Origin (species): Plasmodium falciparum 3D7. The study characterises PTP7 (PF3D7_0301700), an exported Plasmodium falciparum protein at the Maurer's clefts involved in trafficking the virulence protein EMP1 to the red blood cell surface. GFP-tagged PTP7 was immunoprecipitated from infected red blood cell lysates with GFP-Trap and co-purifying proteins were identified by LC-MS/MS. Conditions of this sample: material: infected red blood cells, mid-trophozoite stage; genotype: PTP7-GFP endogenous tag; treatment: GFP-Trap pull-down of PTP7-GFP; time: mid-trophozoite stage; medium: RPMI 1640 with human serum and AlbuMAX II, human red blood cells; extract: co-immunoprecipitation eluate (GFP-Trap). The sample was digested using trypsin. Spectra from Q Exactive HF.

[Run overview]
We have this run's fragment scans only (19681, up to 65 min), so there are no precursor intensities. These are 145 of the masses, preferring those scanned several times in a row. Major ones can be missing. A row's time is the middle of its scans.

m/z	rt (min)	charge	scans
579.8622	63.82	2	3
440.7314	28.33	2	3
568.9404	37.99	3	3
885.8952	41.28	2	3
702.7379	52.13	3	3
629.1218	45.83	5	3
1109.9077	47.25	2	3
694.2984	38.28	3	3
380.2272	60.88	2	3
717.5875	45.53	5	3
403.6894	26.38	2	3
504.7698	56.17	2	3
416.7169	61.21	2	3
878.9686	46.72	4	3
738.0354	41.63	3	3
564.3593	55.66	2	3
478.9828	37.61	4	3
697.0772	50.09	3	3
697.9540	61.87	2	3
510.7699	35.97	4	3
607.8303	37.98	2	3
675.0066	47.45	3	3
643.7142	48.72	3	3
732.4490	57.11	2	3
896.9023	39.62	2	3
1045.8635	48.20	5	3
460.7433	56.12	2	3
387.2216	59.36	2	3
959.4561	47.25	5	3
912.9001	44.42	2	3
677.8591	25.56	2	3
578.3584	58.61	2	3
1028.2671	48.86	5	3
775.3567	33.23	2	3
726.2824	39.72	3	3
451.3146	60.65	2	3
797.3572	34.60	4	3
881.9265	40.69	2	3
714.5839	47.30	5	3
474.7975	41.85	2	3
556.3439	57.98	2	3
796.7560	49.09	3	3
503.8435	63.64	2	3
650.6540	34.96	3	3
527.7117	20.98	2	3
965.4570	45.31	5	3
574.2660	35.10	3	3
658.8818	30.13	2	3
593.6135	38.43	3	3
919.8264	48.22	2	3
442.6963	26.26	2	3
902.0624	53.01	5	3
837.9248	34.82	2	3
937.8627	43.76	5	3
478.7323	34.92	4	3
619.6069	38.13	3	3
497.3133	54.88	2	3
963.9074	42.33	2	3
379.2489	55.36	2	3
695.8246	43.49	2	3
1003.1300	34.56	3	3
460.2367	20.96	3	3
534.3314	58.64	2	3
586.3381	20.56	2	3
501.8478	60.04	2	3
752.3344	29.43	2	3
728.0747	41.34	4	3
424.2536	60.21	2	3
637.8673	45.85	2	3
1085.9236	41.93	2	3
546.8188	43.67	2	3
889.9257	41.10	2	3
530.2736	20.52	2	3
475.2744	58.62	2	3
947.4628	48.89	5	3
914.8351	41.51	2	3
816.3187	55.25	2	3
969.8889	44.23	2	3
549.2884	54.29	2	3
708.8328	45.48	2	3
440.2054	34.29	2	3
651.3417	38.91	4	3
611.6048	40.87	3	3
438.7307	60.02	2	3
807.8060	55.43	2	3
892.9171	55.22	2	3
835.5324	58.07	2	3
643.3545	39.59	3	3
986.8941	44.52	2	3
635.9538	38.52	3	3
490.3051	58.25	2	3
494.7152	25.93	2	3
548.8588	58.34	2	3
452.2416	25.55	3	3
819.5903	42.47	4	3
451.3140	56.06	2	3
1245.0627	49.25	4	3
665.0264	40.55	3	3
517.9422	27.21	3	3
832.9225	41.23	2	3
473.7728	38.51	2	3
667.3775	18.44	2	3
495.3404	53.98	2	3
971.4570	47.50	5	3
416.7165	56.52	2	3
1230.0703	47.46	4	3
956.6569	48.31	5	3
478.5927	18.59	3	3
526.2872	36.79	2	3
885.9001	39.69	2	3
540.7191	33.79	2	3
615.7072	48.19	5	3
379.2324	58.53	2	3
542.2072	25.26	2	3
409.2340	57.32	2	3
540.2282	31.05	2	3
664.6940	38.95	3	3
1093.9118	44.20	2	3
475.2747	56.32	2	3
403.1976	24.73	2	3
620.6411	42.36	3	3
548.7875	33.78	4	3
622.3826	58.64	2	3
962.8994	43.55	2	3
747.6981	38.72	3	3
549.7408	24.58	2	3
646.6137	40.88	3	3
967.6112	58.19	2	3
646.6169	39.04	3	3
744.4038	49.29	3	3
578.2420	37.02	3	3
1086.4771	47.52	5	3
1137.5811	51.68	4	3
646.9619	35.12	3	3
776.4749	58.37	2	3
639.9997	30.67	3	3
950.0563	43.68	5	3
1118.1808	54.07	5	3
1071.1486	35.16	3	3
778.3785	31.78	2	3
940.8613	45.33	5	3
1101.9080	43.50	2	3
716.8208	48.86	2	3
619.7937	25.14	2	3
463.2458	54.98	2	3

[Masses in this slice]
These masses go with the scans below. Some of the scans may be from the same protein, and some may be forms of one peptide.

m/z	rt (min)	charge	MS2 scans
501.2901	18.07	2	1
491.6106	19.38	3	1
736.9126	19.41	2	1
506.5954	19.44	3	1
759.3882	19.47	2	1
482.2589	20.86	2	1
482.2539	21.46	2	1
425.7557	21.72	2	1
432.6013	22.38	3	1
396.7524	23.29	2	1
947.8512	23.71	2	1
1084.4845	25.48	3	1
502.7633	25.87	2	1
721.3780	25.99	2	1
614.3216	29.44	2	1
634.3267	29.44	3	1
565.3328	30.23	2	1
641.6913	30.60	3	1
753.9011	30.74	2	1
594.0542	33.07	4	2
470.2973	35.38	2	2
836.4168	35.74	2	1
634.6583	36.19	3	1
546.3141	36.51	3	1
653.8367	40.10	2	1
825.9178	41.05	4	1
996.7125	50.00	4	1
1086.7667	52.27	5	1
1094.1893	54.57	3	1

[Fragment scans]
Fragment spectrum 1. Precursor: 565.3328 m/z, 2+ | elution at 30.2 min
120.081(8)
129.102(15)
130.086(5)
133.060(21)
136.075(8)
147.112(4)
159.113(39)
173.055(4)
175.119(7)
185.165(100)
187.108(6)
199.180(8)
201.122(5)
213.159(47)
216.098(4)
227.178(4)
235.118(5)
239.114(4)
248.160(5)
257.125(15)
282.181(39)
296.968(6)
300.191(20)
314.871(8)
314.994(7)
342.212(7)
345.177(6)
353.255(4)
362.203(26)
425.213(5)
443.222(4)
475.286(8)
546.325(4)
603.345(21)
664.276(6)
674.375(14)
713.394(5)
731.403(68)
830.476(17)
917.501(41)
Best match: VLSVGAGAINTK - 0.99
From: 20 kDa chaperonin (PF3D7_1333000, Q8IDZ8)
Identified fragments: 129.102 [y1-H2O]; 130.086 [y1-NH3]; 147.112 [y1]; 159.113 [internal-SV-CO]; 185.165 [a2]; 187.108 [internal-SV]; 201.122 [internal-LS]; 213.159 [b2]; 216.098 [internal-NT]; 248.160 [y2]; 257.125 [internal-GAGA]; 282.181 [b3-H2O]; 300.191 [b3]; 345.177 [y3-NH3]; 362.203 [y3]; 475.286 [y4]; 546.325 [y5]; 603.345 [y6]; 674.375 [y7]; 713.394 [y8-H2O]; 731.403 [y8]; 830.476 [y9]; 917.501 [y10]

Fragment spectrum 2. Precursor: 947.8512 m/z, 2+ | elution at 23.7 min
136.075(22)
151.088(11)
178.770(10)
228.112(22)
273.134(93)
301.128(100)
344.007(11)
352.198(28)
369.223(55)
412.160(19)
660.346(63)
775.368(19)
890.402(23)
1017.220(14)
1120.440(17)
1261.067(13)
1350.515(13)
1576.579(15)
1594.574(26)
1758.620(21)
Best match: HYEDDDDDDDYQPPR - 0.99
From: Uncharacterized protein (PF3D7_0601900, C6KSL9)
Identified fragments: 136.075 [immonium Y]; 273.134 [a2]; 301.128 [b2]; 352.198 [y3-NH3]; 369.223 [y3]; 412.160 [b3-H2O]; 660.346 [y5]; 775.368 [y6]; 890.402 [y7]; 1120.440 [y9]; 1350.515 [y11]; 1576.579 [y13-H2O]; 1594.574 [y13]

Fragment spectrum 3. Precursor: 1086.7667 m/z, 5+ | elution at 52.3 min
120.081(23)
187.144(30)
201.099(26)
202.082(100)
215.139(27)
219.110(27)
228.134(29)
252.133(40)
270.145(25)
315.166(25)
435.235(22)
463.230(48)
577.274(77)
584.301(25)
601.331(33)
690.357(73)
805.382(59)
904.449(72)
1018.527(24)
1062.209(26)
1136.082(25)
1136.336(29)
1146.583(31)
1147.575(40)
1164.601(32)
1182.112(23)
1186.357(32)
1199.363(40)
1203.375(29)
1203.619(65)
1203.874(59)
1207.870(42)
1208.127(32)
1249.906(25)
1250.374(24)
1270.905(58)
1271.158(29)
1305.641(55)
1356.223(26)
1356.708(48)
Best match: no reliable match

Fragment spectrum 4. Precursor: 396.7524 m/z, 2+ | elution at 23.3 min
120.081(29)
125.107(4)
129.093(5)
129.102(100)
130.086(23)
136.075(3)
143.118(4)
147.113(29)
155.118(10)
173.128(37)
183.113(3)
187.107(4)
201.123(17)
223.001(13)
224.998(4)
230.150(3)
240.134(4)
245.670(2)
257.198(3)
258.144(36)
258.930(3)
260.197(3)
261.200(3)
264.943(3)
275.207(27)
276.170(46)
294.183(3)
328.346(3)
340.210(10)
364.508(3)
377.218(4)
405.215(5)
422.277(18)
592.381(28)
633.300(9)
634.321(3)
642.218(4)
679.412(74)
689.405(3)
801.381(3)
Best match: LSGLFKK - 0.99
From: Uncharacterized protein (PF3D7_0601900, C6KSL9)
Identified fragments: 120.081 [immonium F]; 129.102 [y1-H2O]; 130.086 [y1-NH3]; 147.113 [y1]; 173.128 [a2]; 183.113 [b2-H2O]; 201.123 [b2]; 230.150 [a3]; 240.134 [b3-H2O]; 257.198 [y2-H2O]; 258.144 [b3]; 275.207 [y2]; 276.170 [internal-FK]; 340.210 [y6(2+)]; 405.215 [internal-SGLF]; 422.277 [y3]; 592.381 [y5]; 679.412 [y6]

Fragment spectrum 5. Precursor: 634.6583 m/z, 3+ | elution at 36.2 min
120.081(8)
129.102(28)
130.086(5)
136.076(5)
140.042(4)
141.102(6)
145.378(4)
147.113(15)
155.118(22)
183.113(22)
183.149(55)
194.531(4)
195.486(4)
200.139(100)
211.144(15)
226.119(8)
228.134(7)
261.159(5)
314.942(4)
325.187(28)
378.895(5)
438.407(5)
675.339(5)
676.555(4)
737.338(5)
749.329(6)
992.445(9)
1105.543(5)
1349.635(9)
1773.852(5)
Best match: NIPINPFIDKNENMNK via the M+1 peak - 0.99
From: ATP synthase-associated protein, putative (PF3D7_1142800, Q8IHT7)
Identified fragments: 120.081 [immonium F]; 129.102 [y1-H2O]; 130.086 [y1-NH3]; 147.113 [y1]; 183.149 [internal-IP-CO]; 200.139 [a2]; 211.144 [internal-IP]; 228.134 [b2]; 261.159 [y2]; 325.187 [b3]; 675.339 [y11(2+)]; 749.329 [y6]; 992.445 [y8]; 1105.543 [y9]; 1349.635 [y11]

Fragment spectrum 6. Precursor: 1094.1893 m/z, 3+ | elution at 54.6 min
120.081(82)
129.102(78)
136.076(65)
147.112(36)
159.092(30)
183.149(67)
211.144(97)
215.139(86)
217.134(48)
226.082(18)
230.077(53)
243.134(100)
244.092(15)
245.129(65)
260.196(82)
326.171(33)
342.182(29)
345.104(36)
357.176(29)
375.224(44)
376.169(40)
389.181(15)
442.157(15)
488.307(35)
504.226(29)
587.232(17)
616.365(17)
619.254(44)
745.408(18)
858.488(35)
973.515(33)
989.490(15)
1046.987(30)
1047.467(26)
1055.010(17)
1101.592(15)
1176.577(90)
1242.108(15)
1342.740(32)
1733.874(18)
Best match: IENDDPLMPFMQDFEDIQKDIEQLDIK via the M+1 peak - 0.99
From: Nucleosome assembly protein (PF3D7_0919000, Q8I2W3)
Identified fragments: 120.081 [immonium F]; 129.102 [y1-H2O]; 147.112 [y1]; 183.149 [internal-PL-CO]; 211.144 [internal-PL]; 215.139 [a2]; 217.134 [internal-PF-CO]; 226.082 [internal-EN-H2O]; 230.077 [internal-ND]; 243.134 [b2]; 244.092 [internal-EN]; 245.129 [internal-PF]; 260.196 [y2]; 326.171 [internal-DPL]; 342.182 [internal-PLM]; 345.104 [internal-NDD]; 357.176 [b3]; 375.224 [y3]; 376.169 [internal-MPF]; 442.157 [internal-NDDP]; 488.307 [y4]; 504.226 [internal-PFMQ]; 587.232 [b5]; 616.365 [y5]; 619.254 [internal-PFMQD]; 745.408 [y6]; 858.488 [y7]; 973.515 [y8]; 1176.577 [y19(2+)]; 1242.108 [y20(2+)]; 1342.740 [y11]; 1733.874 [y14]

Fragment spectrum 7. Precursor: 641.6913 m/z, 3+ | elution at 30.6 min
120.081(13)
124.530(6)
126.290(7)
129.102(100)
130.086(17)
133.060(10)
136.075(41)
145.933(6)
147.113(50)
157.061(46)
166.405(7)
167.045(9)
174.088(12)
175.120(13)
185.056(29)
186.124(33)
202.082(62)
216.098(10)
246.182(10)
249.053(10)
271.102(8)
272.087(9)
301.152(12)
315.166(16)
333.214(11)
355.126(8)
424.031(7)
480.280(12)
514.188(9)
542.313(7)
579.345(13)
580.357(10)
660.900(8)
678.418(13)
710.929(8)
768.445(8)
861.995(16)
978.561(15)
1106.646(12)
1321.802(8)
Best match: SNSTNVTLKDGKVVFSVK - 0.99
From: 60S ribosomal protein L28 (PF3D7_1142500, Q8IHU0)
Identified fragments: 120.081 [immonium F]; 129.102 [y1-H2O]; 130.086 [y1-NH3]; 147.113 [y1]; 174.088 [a2]; 185.056 [b2-NH3]; 186.124 [internal-GK]; 202.082 [b2]; 216.098 [internal-TN]; 246.182 [y2]; 271.102 [b3-H2O]; 272.087 [b3-NH3]; 301.152 [internal-KDG]; 315.166 [internal-TNV]; 333.214 [y3]; 480.280 [y4]; 579.345 [y5]; 660.900 [y12(2+)]; 678.418 [y6]; 978.561 [y9]; 1106.646 [y10]

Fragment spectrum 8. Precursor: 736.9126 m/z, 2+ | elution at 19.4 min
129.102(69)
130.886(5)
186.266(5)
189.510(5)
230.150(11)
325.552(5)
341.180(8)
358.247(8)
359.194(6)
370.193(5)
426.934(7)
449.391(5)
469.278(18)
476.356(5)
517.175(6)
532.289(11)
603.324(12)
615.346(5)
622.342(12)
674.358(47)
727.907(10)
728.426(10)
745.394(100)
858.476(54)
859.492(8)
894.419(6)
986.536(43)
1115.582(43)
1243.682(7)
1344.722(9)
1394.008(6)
Best match: KTKEQIAAAAAASGR - 0.99
From: 40S ribosomal protein S25 (PF3D7_1421200, Q8ILN8)
Identified fragments: 230.150 [b2]; 341.180 [internal-TKE-H2O]; 358.247 [b3]; 359.194 [internal-TKE]; 469.278 [b4-H2O]; 532.289 [y6]; 603.324 [y7]; 615.346 [b5]; 622.342 [y13(2+)]; 674.358 [y8]; 727.907 [precursor-H2O(2+)]; 728.426 [b6]; 745.394 [y9]; 858.476 [y10]; 986.536 [y11]; 1115.582 [y12]; 1243.682 [y13]; 1344.722 [y14]

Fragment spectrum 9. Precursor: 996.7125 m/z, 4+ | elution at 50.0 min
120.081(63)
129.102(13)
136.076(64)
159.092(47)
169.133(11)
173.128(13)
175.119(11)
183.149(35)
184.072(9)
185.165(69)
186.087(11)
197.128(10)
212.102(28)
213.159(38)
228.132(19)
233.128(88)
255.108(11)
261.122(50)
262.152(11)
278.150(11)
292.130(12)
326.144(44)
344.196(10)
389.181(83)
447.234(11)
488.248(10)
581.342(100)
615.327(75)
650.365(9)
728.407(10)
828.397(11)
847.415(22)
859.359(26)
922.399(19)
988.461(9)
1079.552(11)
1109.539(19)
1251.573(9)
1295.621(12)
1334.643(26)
Best match: PIPNNPGAGENAFDPVFVKDDDGYDLDSFM[+15.9949]IPAHYK via the M+2 peak - 0.40; PIPNNPGAGEN[+0.9840]AFDPVFVKDDDGYDLDSFM[+15.9949]IPAHYK via the M+1 peak - 0.10; PIPN[+0.9840]NPGAGENAFDPVFVKDDDGYDLDSFM[+15.9949]IPAHYK via the M+1 peak - 0.05; anything else - 0.45
The extra dalton could be deamidation or an isotope peak.
From: Hypoxanthine phosphoribosyltransferase (PF3D7_1012400, Q8IJS1), if the peptide is right
Identified fragments, taking the likeliest candidate: 120.081 [immonium F]; 129.102 [y1-H2O]; 136.076 [immonium Y]; 183.149 [a2]; 186.087 [internal-GAG]; 326.144 [internal-PNN]; 344.196 [internal-PVF]; 447.234 [y3]; 615.327 [y5]; 728.407 [y6]; 1109.539 [y9]

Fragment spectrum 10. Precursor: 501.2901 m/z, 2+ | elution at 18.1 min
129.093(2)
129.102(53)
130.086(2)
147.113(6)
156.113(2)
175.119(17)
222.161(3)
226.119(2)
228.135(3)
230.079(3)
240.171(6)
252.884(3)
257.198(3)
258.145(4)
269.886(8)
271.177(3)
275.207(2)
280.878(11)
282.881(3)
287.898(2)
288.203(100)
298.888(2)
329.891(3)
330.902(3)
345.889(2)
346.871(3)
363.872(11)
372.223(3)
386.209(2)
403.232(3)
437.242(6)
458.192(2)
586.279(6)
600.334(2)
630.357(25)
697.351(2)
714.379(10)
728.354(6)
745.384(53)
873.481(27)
Best match: KKDIDNIR - 0.45; KKIDDNIR - 0.30; anything else - 0.25
These differ by one swap of neighbours.
Identified fragments, taking the likeliest candidate: 175.119 [y1]; 228.135 [internal-NI]; 230.079 [internal-DN]; 240.171 [b2-NH3]; 257.198 [b2]; 271.177 [y2-NH3]; 288.203 [y2]; 372.223 [b3]; 437.242 [y7(2+)]; 600.334 [b5]; 630.357 [y5]; 697.351 [b6-NH3]; 714.379 [b6]; 728.354 [y6-NH3]; 745.384 [y6]; 873.481 [y7]

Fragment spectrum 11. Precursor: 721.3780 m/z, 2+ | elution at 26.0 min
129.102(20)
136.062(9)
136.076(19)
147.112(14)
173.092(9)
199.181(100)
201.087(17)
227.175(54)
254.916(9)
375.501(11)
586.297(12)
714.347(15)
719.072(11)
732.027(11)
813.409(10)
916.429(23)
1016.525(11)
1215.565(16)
Best match: LIAEVCVQSHSQK - 0.99
From: 40S ribosomal protein S25 (PF3D7_1421200, Q8ILN8)
Identified fragments: 129.102 [y1-H2O]; 147.112 [y1]; 173.092 [internal-AE-CO]; 199.181 [a2]; 201.087 [internal-AE]; 227.175 [b2]; 586.297 [y5]; 714.347 [y6]; 813.409 [y7]; 916.429 [y8]; 1215.565 [y11]

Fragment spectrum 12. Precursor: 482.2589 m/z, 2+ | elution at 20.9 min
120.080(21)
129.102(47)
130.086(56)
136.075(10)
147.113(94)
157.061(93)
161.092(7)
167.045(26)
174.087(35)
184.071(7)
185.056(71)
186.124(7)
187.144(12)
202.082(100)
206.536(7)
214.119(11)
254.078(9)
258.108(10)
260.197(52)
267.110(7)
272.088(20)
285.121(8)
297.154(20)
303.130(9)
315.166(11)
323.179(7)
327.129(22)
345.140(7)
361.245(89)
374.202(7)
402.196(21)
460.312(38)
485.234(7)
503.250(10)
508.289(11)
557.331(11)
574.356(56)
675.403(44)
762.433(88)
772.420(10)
Best match: SNSTNVTLK - 0.99
From: 60S ribosomal protein L28 (PF3D7_1142500, Q8IHU0)
Identified fragments: 129.102 [y1-H2O]; 130.086 [y1-NH3]; 147.113 [y1]; 174.087 [a2]; 184.071 [b2-H2O]; 185.056 [b2-NH3]; 186.124 [internal-NV-CO]; 202.082 [b2]; 214.119 [internal-NV]; 260.197 [y2]; 272.088 [b3-NH3]; 285.121 [internal-NST-H2O]; 297.154 [internal-TNV-H2O]; 303.130 [internal-NST]; 315.166 [internal-TNV]; 361.245 [y3]; 402.196 [internal-STNV]; 460.312 [y4]; 557.331 [y5-NH3]; 574.356 [y5]; 675.403 [y6]; 762.433 [y7]

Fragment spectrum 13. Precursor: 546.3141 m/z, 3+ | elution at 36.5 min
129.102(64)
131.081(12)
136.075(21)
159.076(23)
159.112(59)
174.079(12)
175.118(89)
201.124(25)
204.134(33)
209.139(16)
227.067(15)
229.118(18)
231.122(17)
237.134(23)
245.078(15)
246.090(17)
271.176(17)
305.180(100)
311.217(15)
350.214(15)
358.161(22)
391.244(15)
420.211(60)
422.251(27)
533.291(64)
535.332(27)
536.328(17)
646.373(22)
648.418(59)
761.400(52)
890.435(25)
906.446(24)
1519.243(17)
Best match: GKHVLIVEDIIDTGK - 0.99
From: Hypoxanthine phosphoribosyltransferase (PF3D7_1012400, Q8IJS1)
Identified fragments: 129.102 [y1-H2O]; 131.081 [internal-TG-CO]; 159.076 [internal-TG]; 201.124 [internal-VE-CO]; 204.134 [y2]; 209.139 [internal-HV-CO]; 227.067 [internal-ED-H2O]; 229.118 [internal-VE]; 237.134 [internal-HV]; 245.078 [internal-ED]; 305.180 [y3]; 350.214 [internal-HVL]; 358.161 [internal-EDI]; 420.211 [y4]; 422.251 [b4]; 533.291 [y5]; 535.332 [b5]; 646.373 [y6]; 648.418 [b6]; 761.400 [y7]; 890.435 [y8]

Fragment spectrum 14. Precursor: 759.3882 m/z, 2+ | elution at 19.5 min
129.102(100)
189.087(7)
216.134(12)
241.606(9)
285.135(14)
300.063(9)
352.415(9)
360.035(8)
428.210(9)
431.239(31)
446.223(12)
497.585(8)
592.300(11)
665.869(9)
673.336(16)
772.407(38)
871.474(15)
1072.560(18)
Best match: TSKESNVVNQHFK - 0.99
From: 60S ribosomal protein L28 (PF3D7_1142500, Q8IHU0)
Identified fragments: 129.102 [y1-H2O]; 189.087 [b2]; 216.134 [internal-SK]; 285.135 [internal-HF]; 428.210 [b4-H2O]; 431.239 [y3]; 446.223 [b4]; 592.300 [y10-H2O(2+)]; 673.336 [y5]; 772.407 [y6]; 871.474 [y7]; 1072.560 [y9]

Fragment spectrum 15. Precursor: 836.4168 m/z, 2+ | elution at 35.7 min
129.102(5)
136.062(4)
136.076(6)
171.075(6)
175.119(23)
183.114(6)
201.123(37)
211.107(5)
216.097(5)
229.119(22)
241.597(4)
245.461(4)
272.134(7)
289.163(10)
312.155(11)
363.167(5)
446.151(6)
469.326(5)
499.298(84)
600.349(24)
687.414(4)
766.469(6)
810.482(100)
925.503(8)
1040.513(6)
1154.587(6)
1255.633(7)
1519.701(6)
Best match: EVTSTNDDPLTPLNR - 0.99
From: Thioredoxin 2 (TRX2, Q8IDP4)
Identified fragments: 175.119 [y1]; 201.123 [a2]; 211.107 [b2-H2O]; 216.097 [internal-TN]; 229.119 [b2]; 272.134 [y2-NH3]; 289.163 [y2]; 312.155 [b3-H2O]; 446.151 [internal-TNDD]; 499.298 [y4]; 600.349 [y5]; 810.482 [y7]; 925.503 [y8]; 1154.587 [y10]; 1255.633 [y11]

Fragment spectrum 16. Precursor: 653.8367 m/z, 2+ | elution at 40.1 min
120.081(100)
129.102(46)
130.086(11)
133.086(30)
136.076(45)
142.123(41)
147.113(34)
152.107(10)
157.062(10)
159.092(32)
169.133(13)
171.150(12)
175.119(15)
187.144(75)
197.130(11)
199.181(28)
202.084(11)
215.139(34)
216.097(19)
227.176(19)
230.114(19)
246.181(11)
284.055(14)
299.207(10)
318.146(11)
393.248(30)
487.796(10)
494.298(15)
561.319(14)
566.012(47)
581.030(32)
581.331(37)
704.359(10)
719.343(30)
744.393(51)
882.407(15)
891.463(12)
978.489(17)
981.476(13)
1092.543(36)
Best match: LTNSFYSTFVK - 0.99
From: Histidine triad nucleotide-binding protein 1 (PF3D7_0817500, Q7K6B1)
Identified fragments: 120.081 [immonium F]; 129.102 [y1-H2O]; 130.086 [y1-NH3]; 136.076 [immonium Y]; 147.113 [y1]; 187.144 [a2]; 197.130 [b2-H2O]; 202.084 [internal-NS]; 215.139 [b2]; 216.097 [internal-TN]; 246.181 [y2]; 393.248 [y3]; 494.298 [y4]; 581.331 [y5]; 744.393 [y6]; 891.463 [y7]; 978.489 [y8]; 1092.543 [y9]

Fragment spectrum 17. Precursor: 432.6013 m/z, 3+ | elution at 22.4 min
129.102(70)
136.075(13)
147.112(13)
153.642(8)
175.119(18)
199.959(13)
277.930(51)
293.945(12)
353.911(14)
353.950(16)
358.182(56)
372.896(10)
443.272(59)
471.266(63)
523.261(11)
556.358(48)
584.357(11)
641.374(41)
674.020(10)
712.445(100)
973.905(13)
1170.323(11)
Best match: RSNIIGVGVRPK - 0.99
From: 60S ribosomal protein L7a (PF3D7_1424400, Q8ILL2)
Identified fragments: 129.102 [y1-H2O]; 147.112 [y1]; 358.182 [b3]; 443.272 [a4]; 471.266 [b4]; 556.358 [y5]; 641.374 [b6]; 712.445 [y7]

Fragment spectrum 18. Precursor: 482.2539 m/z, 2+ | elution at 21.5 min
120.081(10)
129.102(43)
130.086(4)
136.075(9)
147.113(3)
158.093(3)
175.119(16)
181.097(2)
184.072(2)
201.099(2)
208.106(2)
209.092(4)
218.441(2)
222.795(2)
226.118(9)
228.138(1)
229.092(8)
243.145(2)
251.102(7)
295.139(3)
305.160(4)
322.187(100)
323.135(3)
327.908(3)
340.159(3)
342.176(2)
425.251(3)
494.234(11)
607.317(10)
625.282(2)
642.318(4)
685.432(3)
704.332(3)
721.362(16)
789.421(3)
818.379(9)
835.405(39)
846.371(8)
Best match: KNNLGDFR - 0.99
From: Histidine triad nucleotide-binding protein 1 (PF3D7_0817500, Q7K6B1)
Identified fragments: 120.081 [immonium F]; 158.093 [y1-NH3]; 175.119 [y1]; 201.099 [internal-NN-CO]; 226.118 [b2-NH3]; 229.092 [internal-NN]; 243.145 [b2]; 305.160 [y2-NH3]; 322.187 [y2]; 340.159 [b3-NH3]; 342.176 [internal-NNL]; 494.234 [y4]; 607.317 [y5]; 642.318 [b6]; 704.332 [y6-NH3]; 721.362 [y6]; 818.379 [y7-NH3]; 835.405 [y7]

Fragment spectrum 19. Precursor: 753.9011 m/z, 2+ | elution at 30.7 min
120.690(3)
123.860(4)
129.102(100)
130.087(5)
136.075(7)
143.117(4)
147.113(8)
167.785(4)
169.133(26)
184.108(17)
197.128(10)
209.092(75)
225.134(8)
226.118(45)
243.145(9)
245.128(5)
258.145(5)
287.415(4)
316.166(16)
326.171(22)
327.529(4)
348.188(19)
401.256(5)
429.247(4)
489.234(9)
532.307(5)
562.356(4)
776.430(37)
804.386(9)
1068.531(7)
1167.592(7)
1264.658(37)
Best match: NKPVEYPFAISNK - 0.99
From: ATP synthase-associated protein, putative (PF3D7_1142800, Q8IHT7)
Identified fragments: 129.102 [y1-H2O]; 130.087 [y1-NH3]; 136.075 [immonium Y]; 147.113 [y1]; 225.134 [b2-H2O]; 226.118 [b2-NH3]; 243.145 [b2]; 316.166 [internal-PFA]; 326.171 [internal-PVE]; 348.188 [y3]; 429.247 [internal-PFAI]; 489.234 [internal-PVEY]; 532.307 [y5]; 776.430 [y7]; 1068.531 [y9]; 1167.592 [y10]; 1264.658 [y11]

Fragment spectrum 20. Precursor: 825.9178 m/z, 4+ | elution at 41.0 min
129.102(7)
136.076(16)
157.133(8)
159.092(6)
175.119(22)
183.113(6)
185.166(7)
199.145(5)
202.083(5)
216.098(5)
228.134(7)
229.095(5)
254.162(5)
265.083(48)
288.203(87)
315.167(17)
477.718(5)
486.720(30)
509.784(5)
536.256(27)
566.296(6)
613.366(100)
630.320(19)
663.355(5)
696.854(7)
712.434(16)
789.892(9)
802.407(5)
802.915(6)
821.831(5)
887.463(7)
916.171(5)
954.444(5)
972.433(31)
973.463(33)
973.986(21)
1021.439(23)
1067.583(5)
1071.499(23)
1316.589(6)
Best match: NNDKVTDGQVVAIGN[+0.9840]GIYDENNQKVPIDLR via the M+1 peak - 0.90
From: 20 kDa chaperonin (PF3D7_1333000, Q8IDZ8)
Identified fragments: 136.076 [immonium Y]; 175.119 [y1]; 199.145 [internal-VV]; 228.134 [internal-QV]; 229.095 [b2]; 288.203 [y2]; 477.718 [b9-H2O(2+)]; 486.720 [b9(2+)]; 536.256 [b10(2+)]; 613.366 [y5]; 630.320 [y16(3+)]; 663.355 [y11(2+)]; 712.434 [y6]; 802.407 [y13(2+)]; 802.915 [y13(2+) iso1]; 887.463 [y15(2+)]; 954.444 [b9-H2O]; 972.433 [b9]; 1071.499 [b10]

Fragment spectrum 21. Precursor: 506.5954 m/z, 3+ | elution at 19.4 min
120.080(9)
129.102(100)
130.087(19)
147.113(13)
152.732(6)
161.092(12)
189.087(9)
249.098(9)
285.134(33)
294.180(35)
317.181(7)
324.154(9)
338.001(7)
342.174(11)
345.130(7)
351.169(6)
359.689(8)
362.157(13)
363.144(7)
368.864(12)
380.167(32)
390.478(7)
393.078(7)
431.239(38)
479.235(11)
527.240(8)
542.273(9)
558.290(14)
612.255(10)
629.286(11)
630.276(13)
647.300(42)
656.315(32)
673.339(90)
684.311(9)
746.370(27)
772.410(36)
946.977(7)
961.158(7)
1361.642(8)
Same neutral mass as scan 14, in a different charge state and at about the same time. Recurring here: that scan's b2, y3, y5 and y6.
Best match: TSKESNVVNQHFK - 0.99
From: 60S ribosomal protein L28 (PF3D7_1142500, Q8IHU0)
Identified fragments: 120.080 [immonium F]; 129.102 [y1-H2O]; 130.087 [y1-NH3]; 147.113 [y1]; 161.092 [a2]; 189.087 [b2]; 285.134 [internal-HF]; 294.180 [y2]; 317.181 [b3]; 324.154 [b6(2+)]; 342.174 [internal-VNQ]; 380.167 [internal-NQH]; 431.239 [y3]; 479.235 [internal-VNQH]; 527.240 [internal-NQHF]; 542.273 [y4-NH3]; 629.286 [b6-H2O]; 630.276 [b6-NH3]; 647.300 [b6]; 656.315 [y5-NH3]; 673.339 [y5]; 746.370 [b7]; 772.410 [y6]

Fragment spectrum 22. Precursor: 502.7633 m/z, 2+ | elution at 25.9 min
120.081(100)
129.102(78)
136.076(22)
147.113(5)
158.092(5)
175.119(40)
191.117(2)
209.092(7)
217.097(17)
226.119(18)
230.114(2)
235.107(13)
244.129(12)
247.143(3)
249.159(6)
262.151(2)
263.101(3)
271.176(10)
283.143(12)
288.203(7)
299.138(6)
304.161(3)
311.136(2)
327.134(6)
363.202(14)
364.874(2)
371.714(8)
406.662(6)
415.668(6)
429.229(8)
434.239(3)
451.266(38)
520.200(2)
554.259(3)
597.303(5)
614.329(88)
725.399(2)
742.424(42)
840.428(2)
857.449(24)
Best match: FDKYYLR - 0.99
From: Thioredoxin 2 (TRX2, Q8IDP4)
Identified fragments: 120.081 [immonium F]; 136.076 [immonium Y]; 158.092 [y1-NH3]; 175.119 [y1]; 235.107 [a2]; 244.129 [internal-DK]; 263.101 [b2]; 271.176 [y2-NH3]; 288.203 [y2]; 299.138 [internal-YY-CO]; 327.134 [internal-YY]; 363.202 [a3]; 371.714 [y5(2+)]; 429.229 [y6(2+)]; 434.239 [y3-NH3]; 451.266 [y3]; 554.259 [b4]; 597.303 [y4-NH3]; 614.329 [y4]; 725.399 [y5-NH3]; 742.424 [y5]; 840.428 [y6-NH3]; 857.449 [y6]

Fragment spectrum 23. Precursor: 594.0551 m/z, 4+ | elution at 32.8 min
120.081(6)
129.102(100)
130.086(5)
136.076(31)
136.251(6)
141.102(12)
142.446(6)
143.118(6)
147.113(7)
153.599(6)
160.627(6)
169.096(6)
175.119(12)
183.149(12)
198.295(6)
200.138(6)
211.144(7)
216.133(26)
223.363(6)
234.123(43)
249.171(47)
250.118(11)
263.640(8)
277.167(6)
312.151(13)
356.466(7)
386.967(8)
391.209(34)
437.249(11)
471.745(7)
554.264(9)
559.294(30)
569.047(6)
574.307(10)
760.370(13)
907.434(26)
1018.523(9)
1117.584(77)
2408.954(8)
Best match: [+26.0157]-IHNYSAVETSKPLFGEHYVR - 0.40; anything else - 0.60
From: Hypoxanthine phosphoribosyltransferase (PF3D7_1012400, Q8IJS1), if the peptide is right
Identified fragments: 120.081 [immonium F]; 136.076 [immonium Y]; 175.119 [y1]; 183.149 [internal-PL-CO]; 211.144 [internal-PL]; 216.133 [internal-SK]; 249.171 [a2]; 277.167 [b2]; 312.151 [b5-H2O(2+)]; 391.209 [b3]; 437.249 [y3]; 554.264 [b4]; 559.294 [y9(2+)]; 574.307 [y4]; 760.370 [y6]; 907.434 [y7]; 1117.584 [y9]

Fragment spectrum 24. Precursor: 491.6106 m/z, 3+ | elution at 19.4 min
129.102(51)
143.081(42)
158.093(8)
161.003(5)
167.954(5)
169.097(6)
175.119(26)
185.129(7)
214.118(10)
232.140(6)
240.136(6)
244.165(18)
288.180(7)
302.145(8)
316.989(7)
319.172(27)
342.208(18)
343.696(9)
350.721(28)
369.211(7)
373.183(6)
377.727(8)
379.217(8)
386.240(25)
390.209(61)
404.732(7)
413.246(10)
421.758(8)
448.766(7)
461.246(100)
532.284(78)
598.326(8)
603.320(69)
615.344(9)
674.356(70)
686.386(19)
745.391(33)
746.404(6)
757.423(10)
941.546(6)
The same neutral mass as scan 8, in a different charge state and at about the same time. Shared peaks include that scan's b5, y6, y7, y8 and y9.
Best match: KTKEQIAAAAAASGR - 0.99
From: 40S ribosomal protein S25 (PF3D7_1421200, Q8ILN8)
Identified fragments: 143.081 [internal-AA]; 158.093 [y1-NH3]; 175.119 [y1]; 185.129 [internal-IA]; 214.118 [internal-AAA]; 232.140 [y2]; 302.145 [y3-NH3]; 319.172 [y3]; 373.183 [y4-NH3]; 390.209 [y4]; 461.246 [y5]; 532.284 [y6]; 603.320 [y7]; 615.344 [b5]; 674.356 [y8]; 745.391 [y9]; 941.546 [b9]

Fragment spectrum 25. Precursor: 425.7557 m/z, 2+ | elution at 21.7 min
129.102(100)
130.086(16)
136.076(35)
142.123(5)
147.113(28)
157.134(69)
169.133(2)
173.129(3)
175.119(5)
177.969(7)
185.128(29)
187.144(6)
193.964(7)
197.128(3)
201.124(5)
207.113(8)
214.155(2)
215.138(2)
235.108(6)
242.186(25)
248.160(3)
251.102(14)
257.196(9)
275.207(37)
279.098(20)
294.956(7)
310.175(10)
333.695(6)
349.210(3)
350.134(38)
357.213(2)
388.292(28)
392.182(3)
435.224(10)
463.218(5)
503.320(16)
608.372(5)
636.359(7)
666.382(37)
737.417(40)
Best match: LAYDIKK - 0.98
From: Hypoxanthine phosphoribosyltransferase (PF3D7_1012400, Q8IJS1)
Identified fragments: 129.102 [y1-H2O]; 130.086 [y1-NH3]; 136.076 [immonium Y]; 147.113 [y1]; 157.134 [a2]; 185.128 [b2]; 207.113 [internal-AY-CO]; 235.108 [internal-AY]; 242.186 [internal-IK]; 251.102 [internal-YD-CO]; 257.196 [y2-H2O]; 275.207 [y2]; 279.098 [internal-YD]; 333.695 [y5(2+)]; 350.134 [internal-AYD]; 357.213 [internal-DIK]; 388.292 [y3]; 392.182 [internal-YDI]; 435.224 [a4]; 463.218 [b4]; 503.320 [y4]; 666.382 [y5]; 737.417 [y6]

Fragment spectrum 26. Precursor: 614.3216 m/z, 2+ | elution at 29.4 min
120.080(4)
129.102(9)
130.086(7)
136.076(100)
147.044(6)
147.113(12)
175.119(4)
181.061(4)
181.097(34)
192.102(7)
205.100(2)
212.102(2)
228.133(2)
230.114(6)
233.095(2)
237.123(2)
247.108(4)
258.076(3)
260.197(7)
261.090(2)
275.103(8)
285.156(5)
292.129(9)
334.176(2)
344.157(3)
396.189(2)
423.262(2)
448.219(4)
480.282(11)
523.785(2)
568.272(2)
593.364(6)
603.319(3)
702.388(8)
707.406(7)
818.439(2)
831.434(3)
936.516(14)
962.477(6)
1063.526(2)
Best match: YQTQNLGYIK - 0.99
From: HotDog ACOT-type domain-containing protein (PF3D7_0217900, O96259)
Identified fragments: 129.102 [y1-H2O]; 130.086 [y1-NH3]; 136.076 [immonium Y]; 147.113 [y1]; 212.102 [internal-QT-H2O]; 228.133 [internal-NL]; 230.114 [internal-QT]; 260.197 [y2]; 275.103 [b2-NH3]; 285.156 [internal-NLG]; 292.129 [b2]; 334.176 [internal-LGY]; 344.157 [internal-TQN]; 423.262 [y3]; 448.219 [internal-NLGY]; 480.282 [y4]; 523.785 [y9-H2O(2+)]; 593.364 [y5]; 707.406 [y6]; 818.439 [y7-NH3]; 936.516 [y8]; 1063.526 [b9-H2O]

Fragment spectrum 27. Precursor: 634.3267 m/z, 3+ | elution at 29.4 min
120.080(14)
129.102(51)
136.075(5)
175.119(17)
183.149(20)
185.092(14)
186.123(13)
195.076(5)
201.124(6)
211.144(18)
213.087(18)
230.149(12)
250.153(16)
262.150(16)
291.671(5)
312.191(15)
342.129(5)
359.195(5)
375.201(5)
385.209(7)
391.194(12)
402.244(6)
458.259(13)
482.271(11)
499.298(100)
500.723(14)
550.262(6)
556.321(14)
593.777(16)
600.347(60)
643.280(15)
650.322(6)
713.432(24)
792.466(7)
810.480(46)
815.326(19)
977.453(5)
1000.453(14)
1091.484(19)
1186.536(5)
Relative to scan 15, this peptide measures about 229.14 Da heavier. Shared peaks include scan 15's y1, y4, y5 and y7. Shifted by that mass: that scan's b2 to 458.259 (b4 here).
Best match: TKEVTSTNDDPLTPLNR - 0.99
From: Thioredoxin 2 (TRX2, Q8IDP4)
Identified fragments: 175.119 [y1]; 183.149 [internal-PL-CO]; 185.092 [internal-DP-CO]; 201.124 [internal-VT]; 211.144 [internal-PL]; 213.087 [internal-DP]; 230.149 [b2]; 250.153 [y4(2+)]; 291.671 [y5-H2O(2+)]; 312.191 [internal-PLT]; 359.195 [b3]; 402.244 [y3]; 458.259 [b4]; 482.271 [y4-NH3]; 499.298 [y4]; 600.347 [y5]; 713.432 [y6]; 792.466 [y7-H2O]; 810.480 [y7]; 1091.484 [b10]

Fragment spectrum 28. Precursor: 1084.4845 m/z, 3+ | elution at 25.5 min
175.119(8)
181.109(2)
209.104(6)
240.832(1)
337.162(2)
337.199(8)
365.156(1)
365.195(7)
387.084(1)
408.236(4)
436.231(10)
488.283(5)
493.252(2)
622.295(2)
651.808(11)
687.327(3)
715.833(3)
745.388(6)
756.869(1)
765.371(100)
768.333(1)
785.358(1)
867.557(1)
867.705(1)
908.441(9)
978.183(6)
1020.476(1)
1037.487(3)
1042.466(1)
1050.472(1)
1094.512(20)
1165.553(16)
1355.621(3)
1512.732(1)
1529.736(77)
Best match: unidentified

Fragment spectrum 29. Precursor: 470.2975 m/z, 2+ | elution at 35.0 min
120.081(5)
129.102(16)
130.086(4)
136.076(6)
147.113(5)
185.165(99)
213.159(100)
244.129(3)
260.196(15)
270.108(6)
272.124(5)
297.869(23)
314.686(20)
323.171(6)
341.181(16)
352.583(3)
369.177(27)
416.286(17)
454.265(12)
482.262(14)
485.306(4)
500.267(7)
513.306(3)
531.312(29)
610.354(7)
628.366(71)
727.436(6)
Best match: VLVPN[+0.9840]GVIK - 0.99
From: Hypoxanthine phosphoribosyltransferase (PF3D7_1012400, Q8IJS1)
Identified fragments: 129.102 [y1-H2O]; 130.086 [y1-NH3]; 147.113 [y1]; 185.165 [a2]; 213.159 [b2]; 260.196 [y2]; 270.108 [internal-PN[+0.9840]G]; 272.124 [internal-N[+0.9840]GV]; 314.686 [y6(2+)]; 369.177 [internal-VPN[+0.9840]G]; 416.286 [y4]; 482.262 [internal-PN[+0.9840]GVI]; 531.312 [y5]; 628.366 [y6]; 727.436 [y7]

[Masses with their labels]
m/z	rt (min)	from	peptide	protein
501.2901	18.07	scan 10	KKDIDNIR (only a guess)	-
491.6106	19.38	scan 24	KTKEQIAAAAAASGR	40S ribosomal protein S25 (Q8ILN8)
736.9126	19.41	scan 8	KTKEQIAAAAAASGR	40S ribosomal protein S25 (Q8ILN8)
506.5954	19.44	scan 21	TSKESNVVNQHFK	60S ribosomal protein L28 (Q8IHU0)
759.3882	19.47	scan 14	TSKESNVVNQHFK	60S ribosomal protein L28 (Q8IHU0)
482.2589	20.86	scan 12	SNSTNVTLK	60S ribosomal protein L28 (Q8IHU0)
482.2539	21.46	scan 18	KNNLGDFR	Histidine triad nucleotide-binding protein 1 (Q7K6B1)
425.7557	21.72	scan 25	LAYDIKK	Hypoxanthine phosphoribosyltransferase (Q8IJS1)
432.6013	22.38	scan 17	RSNIIGVGVRPK	60S ribosomal protein L7a (Q8ILL2)
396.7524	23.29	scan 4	LSGLFKK	Uncharacterized protein (C6KSL9)
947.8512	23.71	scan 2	HYEDDDDDDDYQPPR	Uncharacterized protein (C6KSL9)
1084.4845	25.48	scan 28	unknown	-
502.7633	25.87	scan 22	FDKYYLR	TRX2
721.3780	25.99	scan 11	LIAEVCVQSHSQK	40S ribosomal protein S25 (Q8ILN8)
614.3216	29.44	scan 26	YQTQNLGYIK	HotDog ACOT-type domain-containing protein (O96259)
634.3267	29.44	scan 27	TKEVTSTNDDPLTPLNR	TRX2
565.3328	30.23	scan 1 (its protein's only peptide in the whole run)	VLSVGAGAINTK	20 kDa chaperonin (Q8IDZ8) (rests on one peptide)
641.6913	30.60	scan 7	SNSTNVTLKDGKVVFSVK	60S ribosomal protein L28 (Q8IHU0)
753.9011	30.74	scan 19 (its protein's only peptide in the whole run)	NKPVEYPFAISNK	ATP synthase-associated protein, putative (Q8IHT7) (rests on one peptide)
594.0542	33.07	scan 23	[+26.0157]-IHNYSAVETSKPLFGEHYVR (only a guess)	Hypoxanthine phosphoribosyltransferase (Q8IJS1), if the peptide is right
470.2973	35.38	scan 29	VLVPN[+0.9840]GVIK	Hypoxanthine phosphoribosyltransferase (Q8IJS1)
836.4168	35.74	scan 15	EVTSTNDDPLTPLNR	TRX2
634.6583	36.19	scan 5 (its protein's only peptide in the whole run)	NIPINPFIDKNENMNK via the M+1 peak	ATP synthase-associated protein, putative (Q8IHT7) (rests on one peptide)
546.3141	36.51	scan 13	GKHVLIVEDIIDTGK	Hypoxanthine phosphoribosyltransferase (Q8IJS1)
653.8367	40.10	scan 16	LTNSFYSTFVK	Histidine triad nucleotide-binding protein 1 (Q7K6B1)
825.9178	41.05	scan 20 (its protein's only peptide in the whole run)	NNDKVTDGQVVAIGN[+0.9840]GIYDENNQKVPIDLR via the M+1 peak	20 kDa chaperonin (Q8IDZ8) (rests on one peptide)
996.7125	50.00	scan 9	PIPNNPGAGENAFDPVFVKDDDGYDLDSFM[+15.9949]IPAHYK via the M+2 peak (only a guess)	Hypoxanthine phosphoribosyltransferase (Q8IJS1), if the peptide is right
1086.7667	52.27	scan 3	unknown	-
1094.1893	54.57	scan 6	IENDDPLMPFMQDFEDIQKDIEQLDIK via the M+1 peak	Nucleosome assembly protein (Q8I2W3)

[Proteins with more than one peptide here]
- Scans 1 and 20: 2 peptides of 20 kDa chaperonin (PF3D7_1333000, Q8IDZ8). These scans cover residues 98-109 and 193-222 of its 258 residues.
- Scans 2 and 4: 2 peptides of Uncharacterized protein (PF3D7_0601900, C6KSL9). These scans cover residues 63-69 and 79-93 of its 128 residues.
- Scans 5 and 19: 2 peptides of ATP synthase-associated protein, putative (PF3D7_1142800, Q8IHT7). These scans cover residues 61-76 and 106-118 of its 297 residues.
- Scans 7, 12, 14 and 21: 3 peptides of 60S ribosomal protein L28 (PF3D7_1142500, Q8IHU0). These scans cover residues 52-82 of its 127 residues.
- Scans 8, 11 and 24: 2 peptides of 40S ribosomal protein S25 (PF3D7_1421200, Q8ILN8). These scans cover residues 7-21 and 87-99 of its 105 residues.
- Scans 13, 25 and 29: 3 peptides of Hypoxanthine phosphoribosyltransferase (PF3D7_1012400, Q8IJS1). These scans cover residues 43-51, 57-63 and 137-151 of its 231 residues. Scans 9 and 23 may belong here too.
- Scans 15, 22 and 27: 3 peptides of Thioredoxin 2 (TRX2, Q8IDP4). These scans cover residues 24-47 of its 157 residues.
- Scans 16 and 18: 2 peptides of Histidine triad nucleotide-binding protein 1 (PF3D7_0817500, Q7K6B1). These scans cover residues 27-37 and 147-154 of its 185 residues.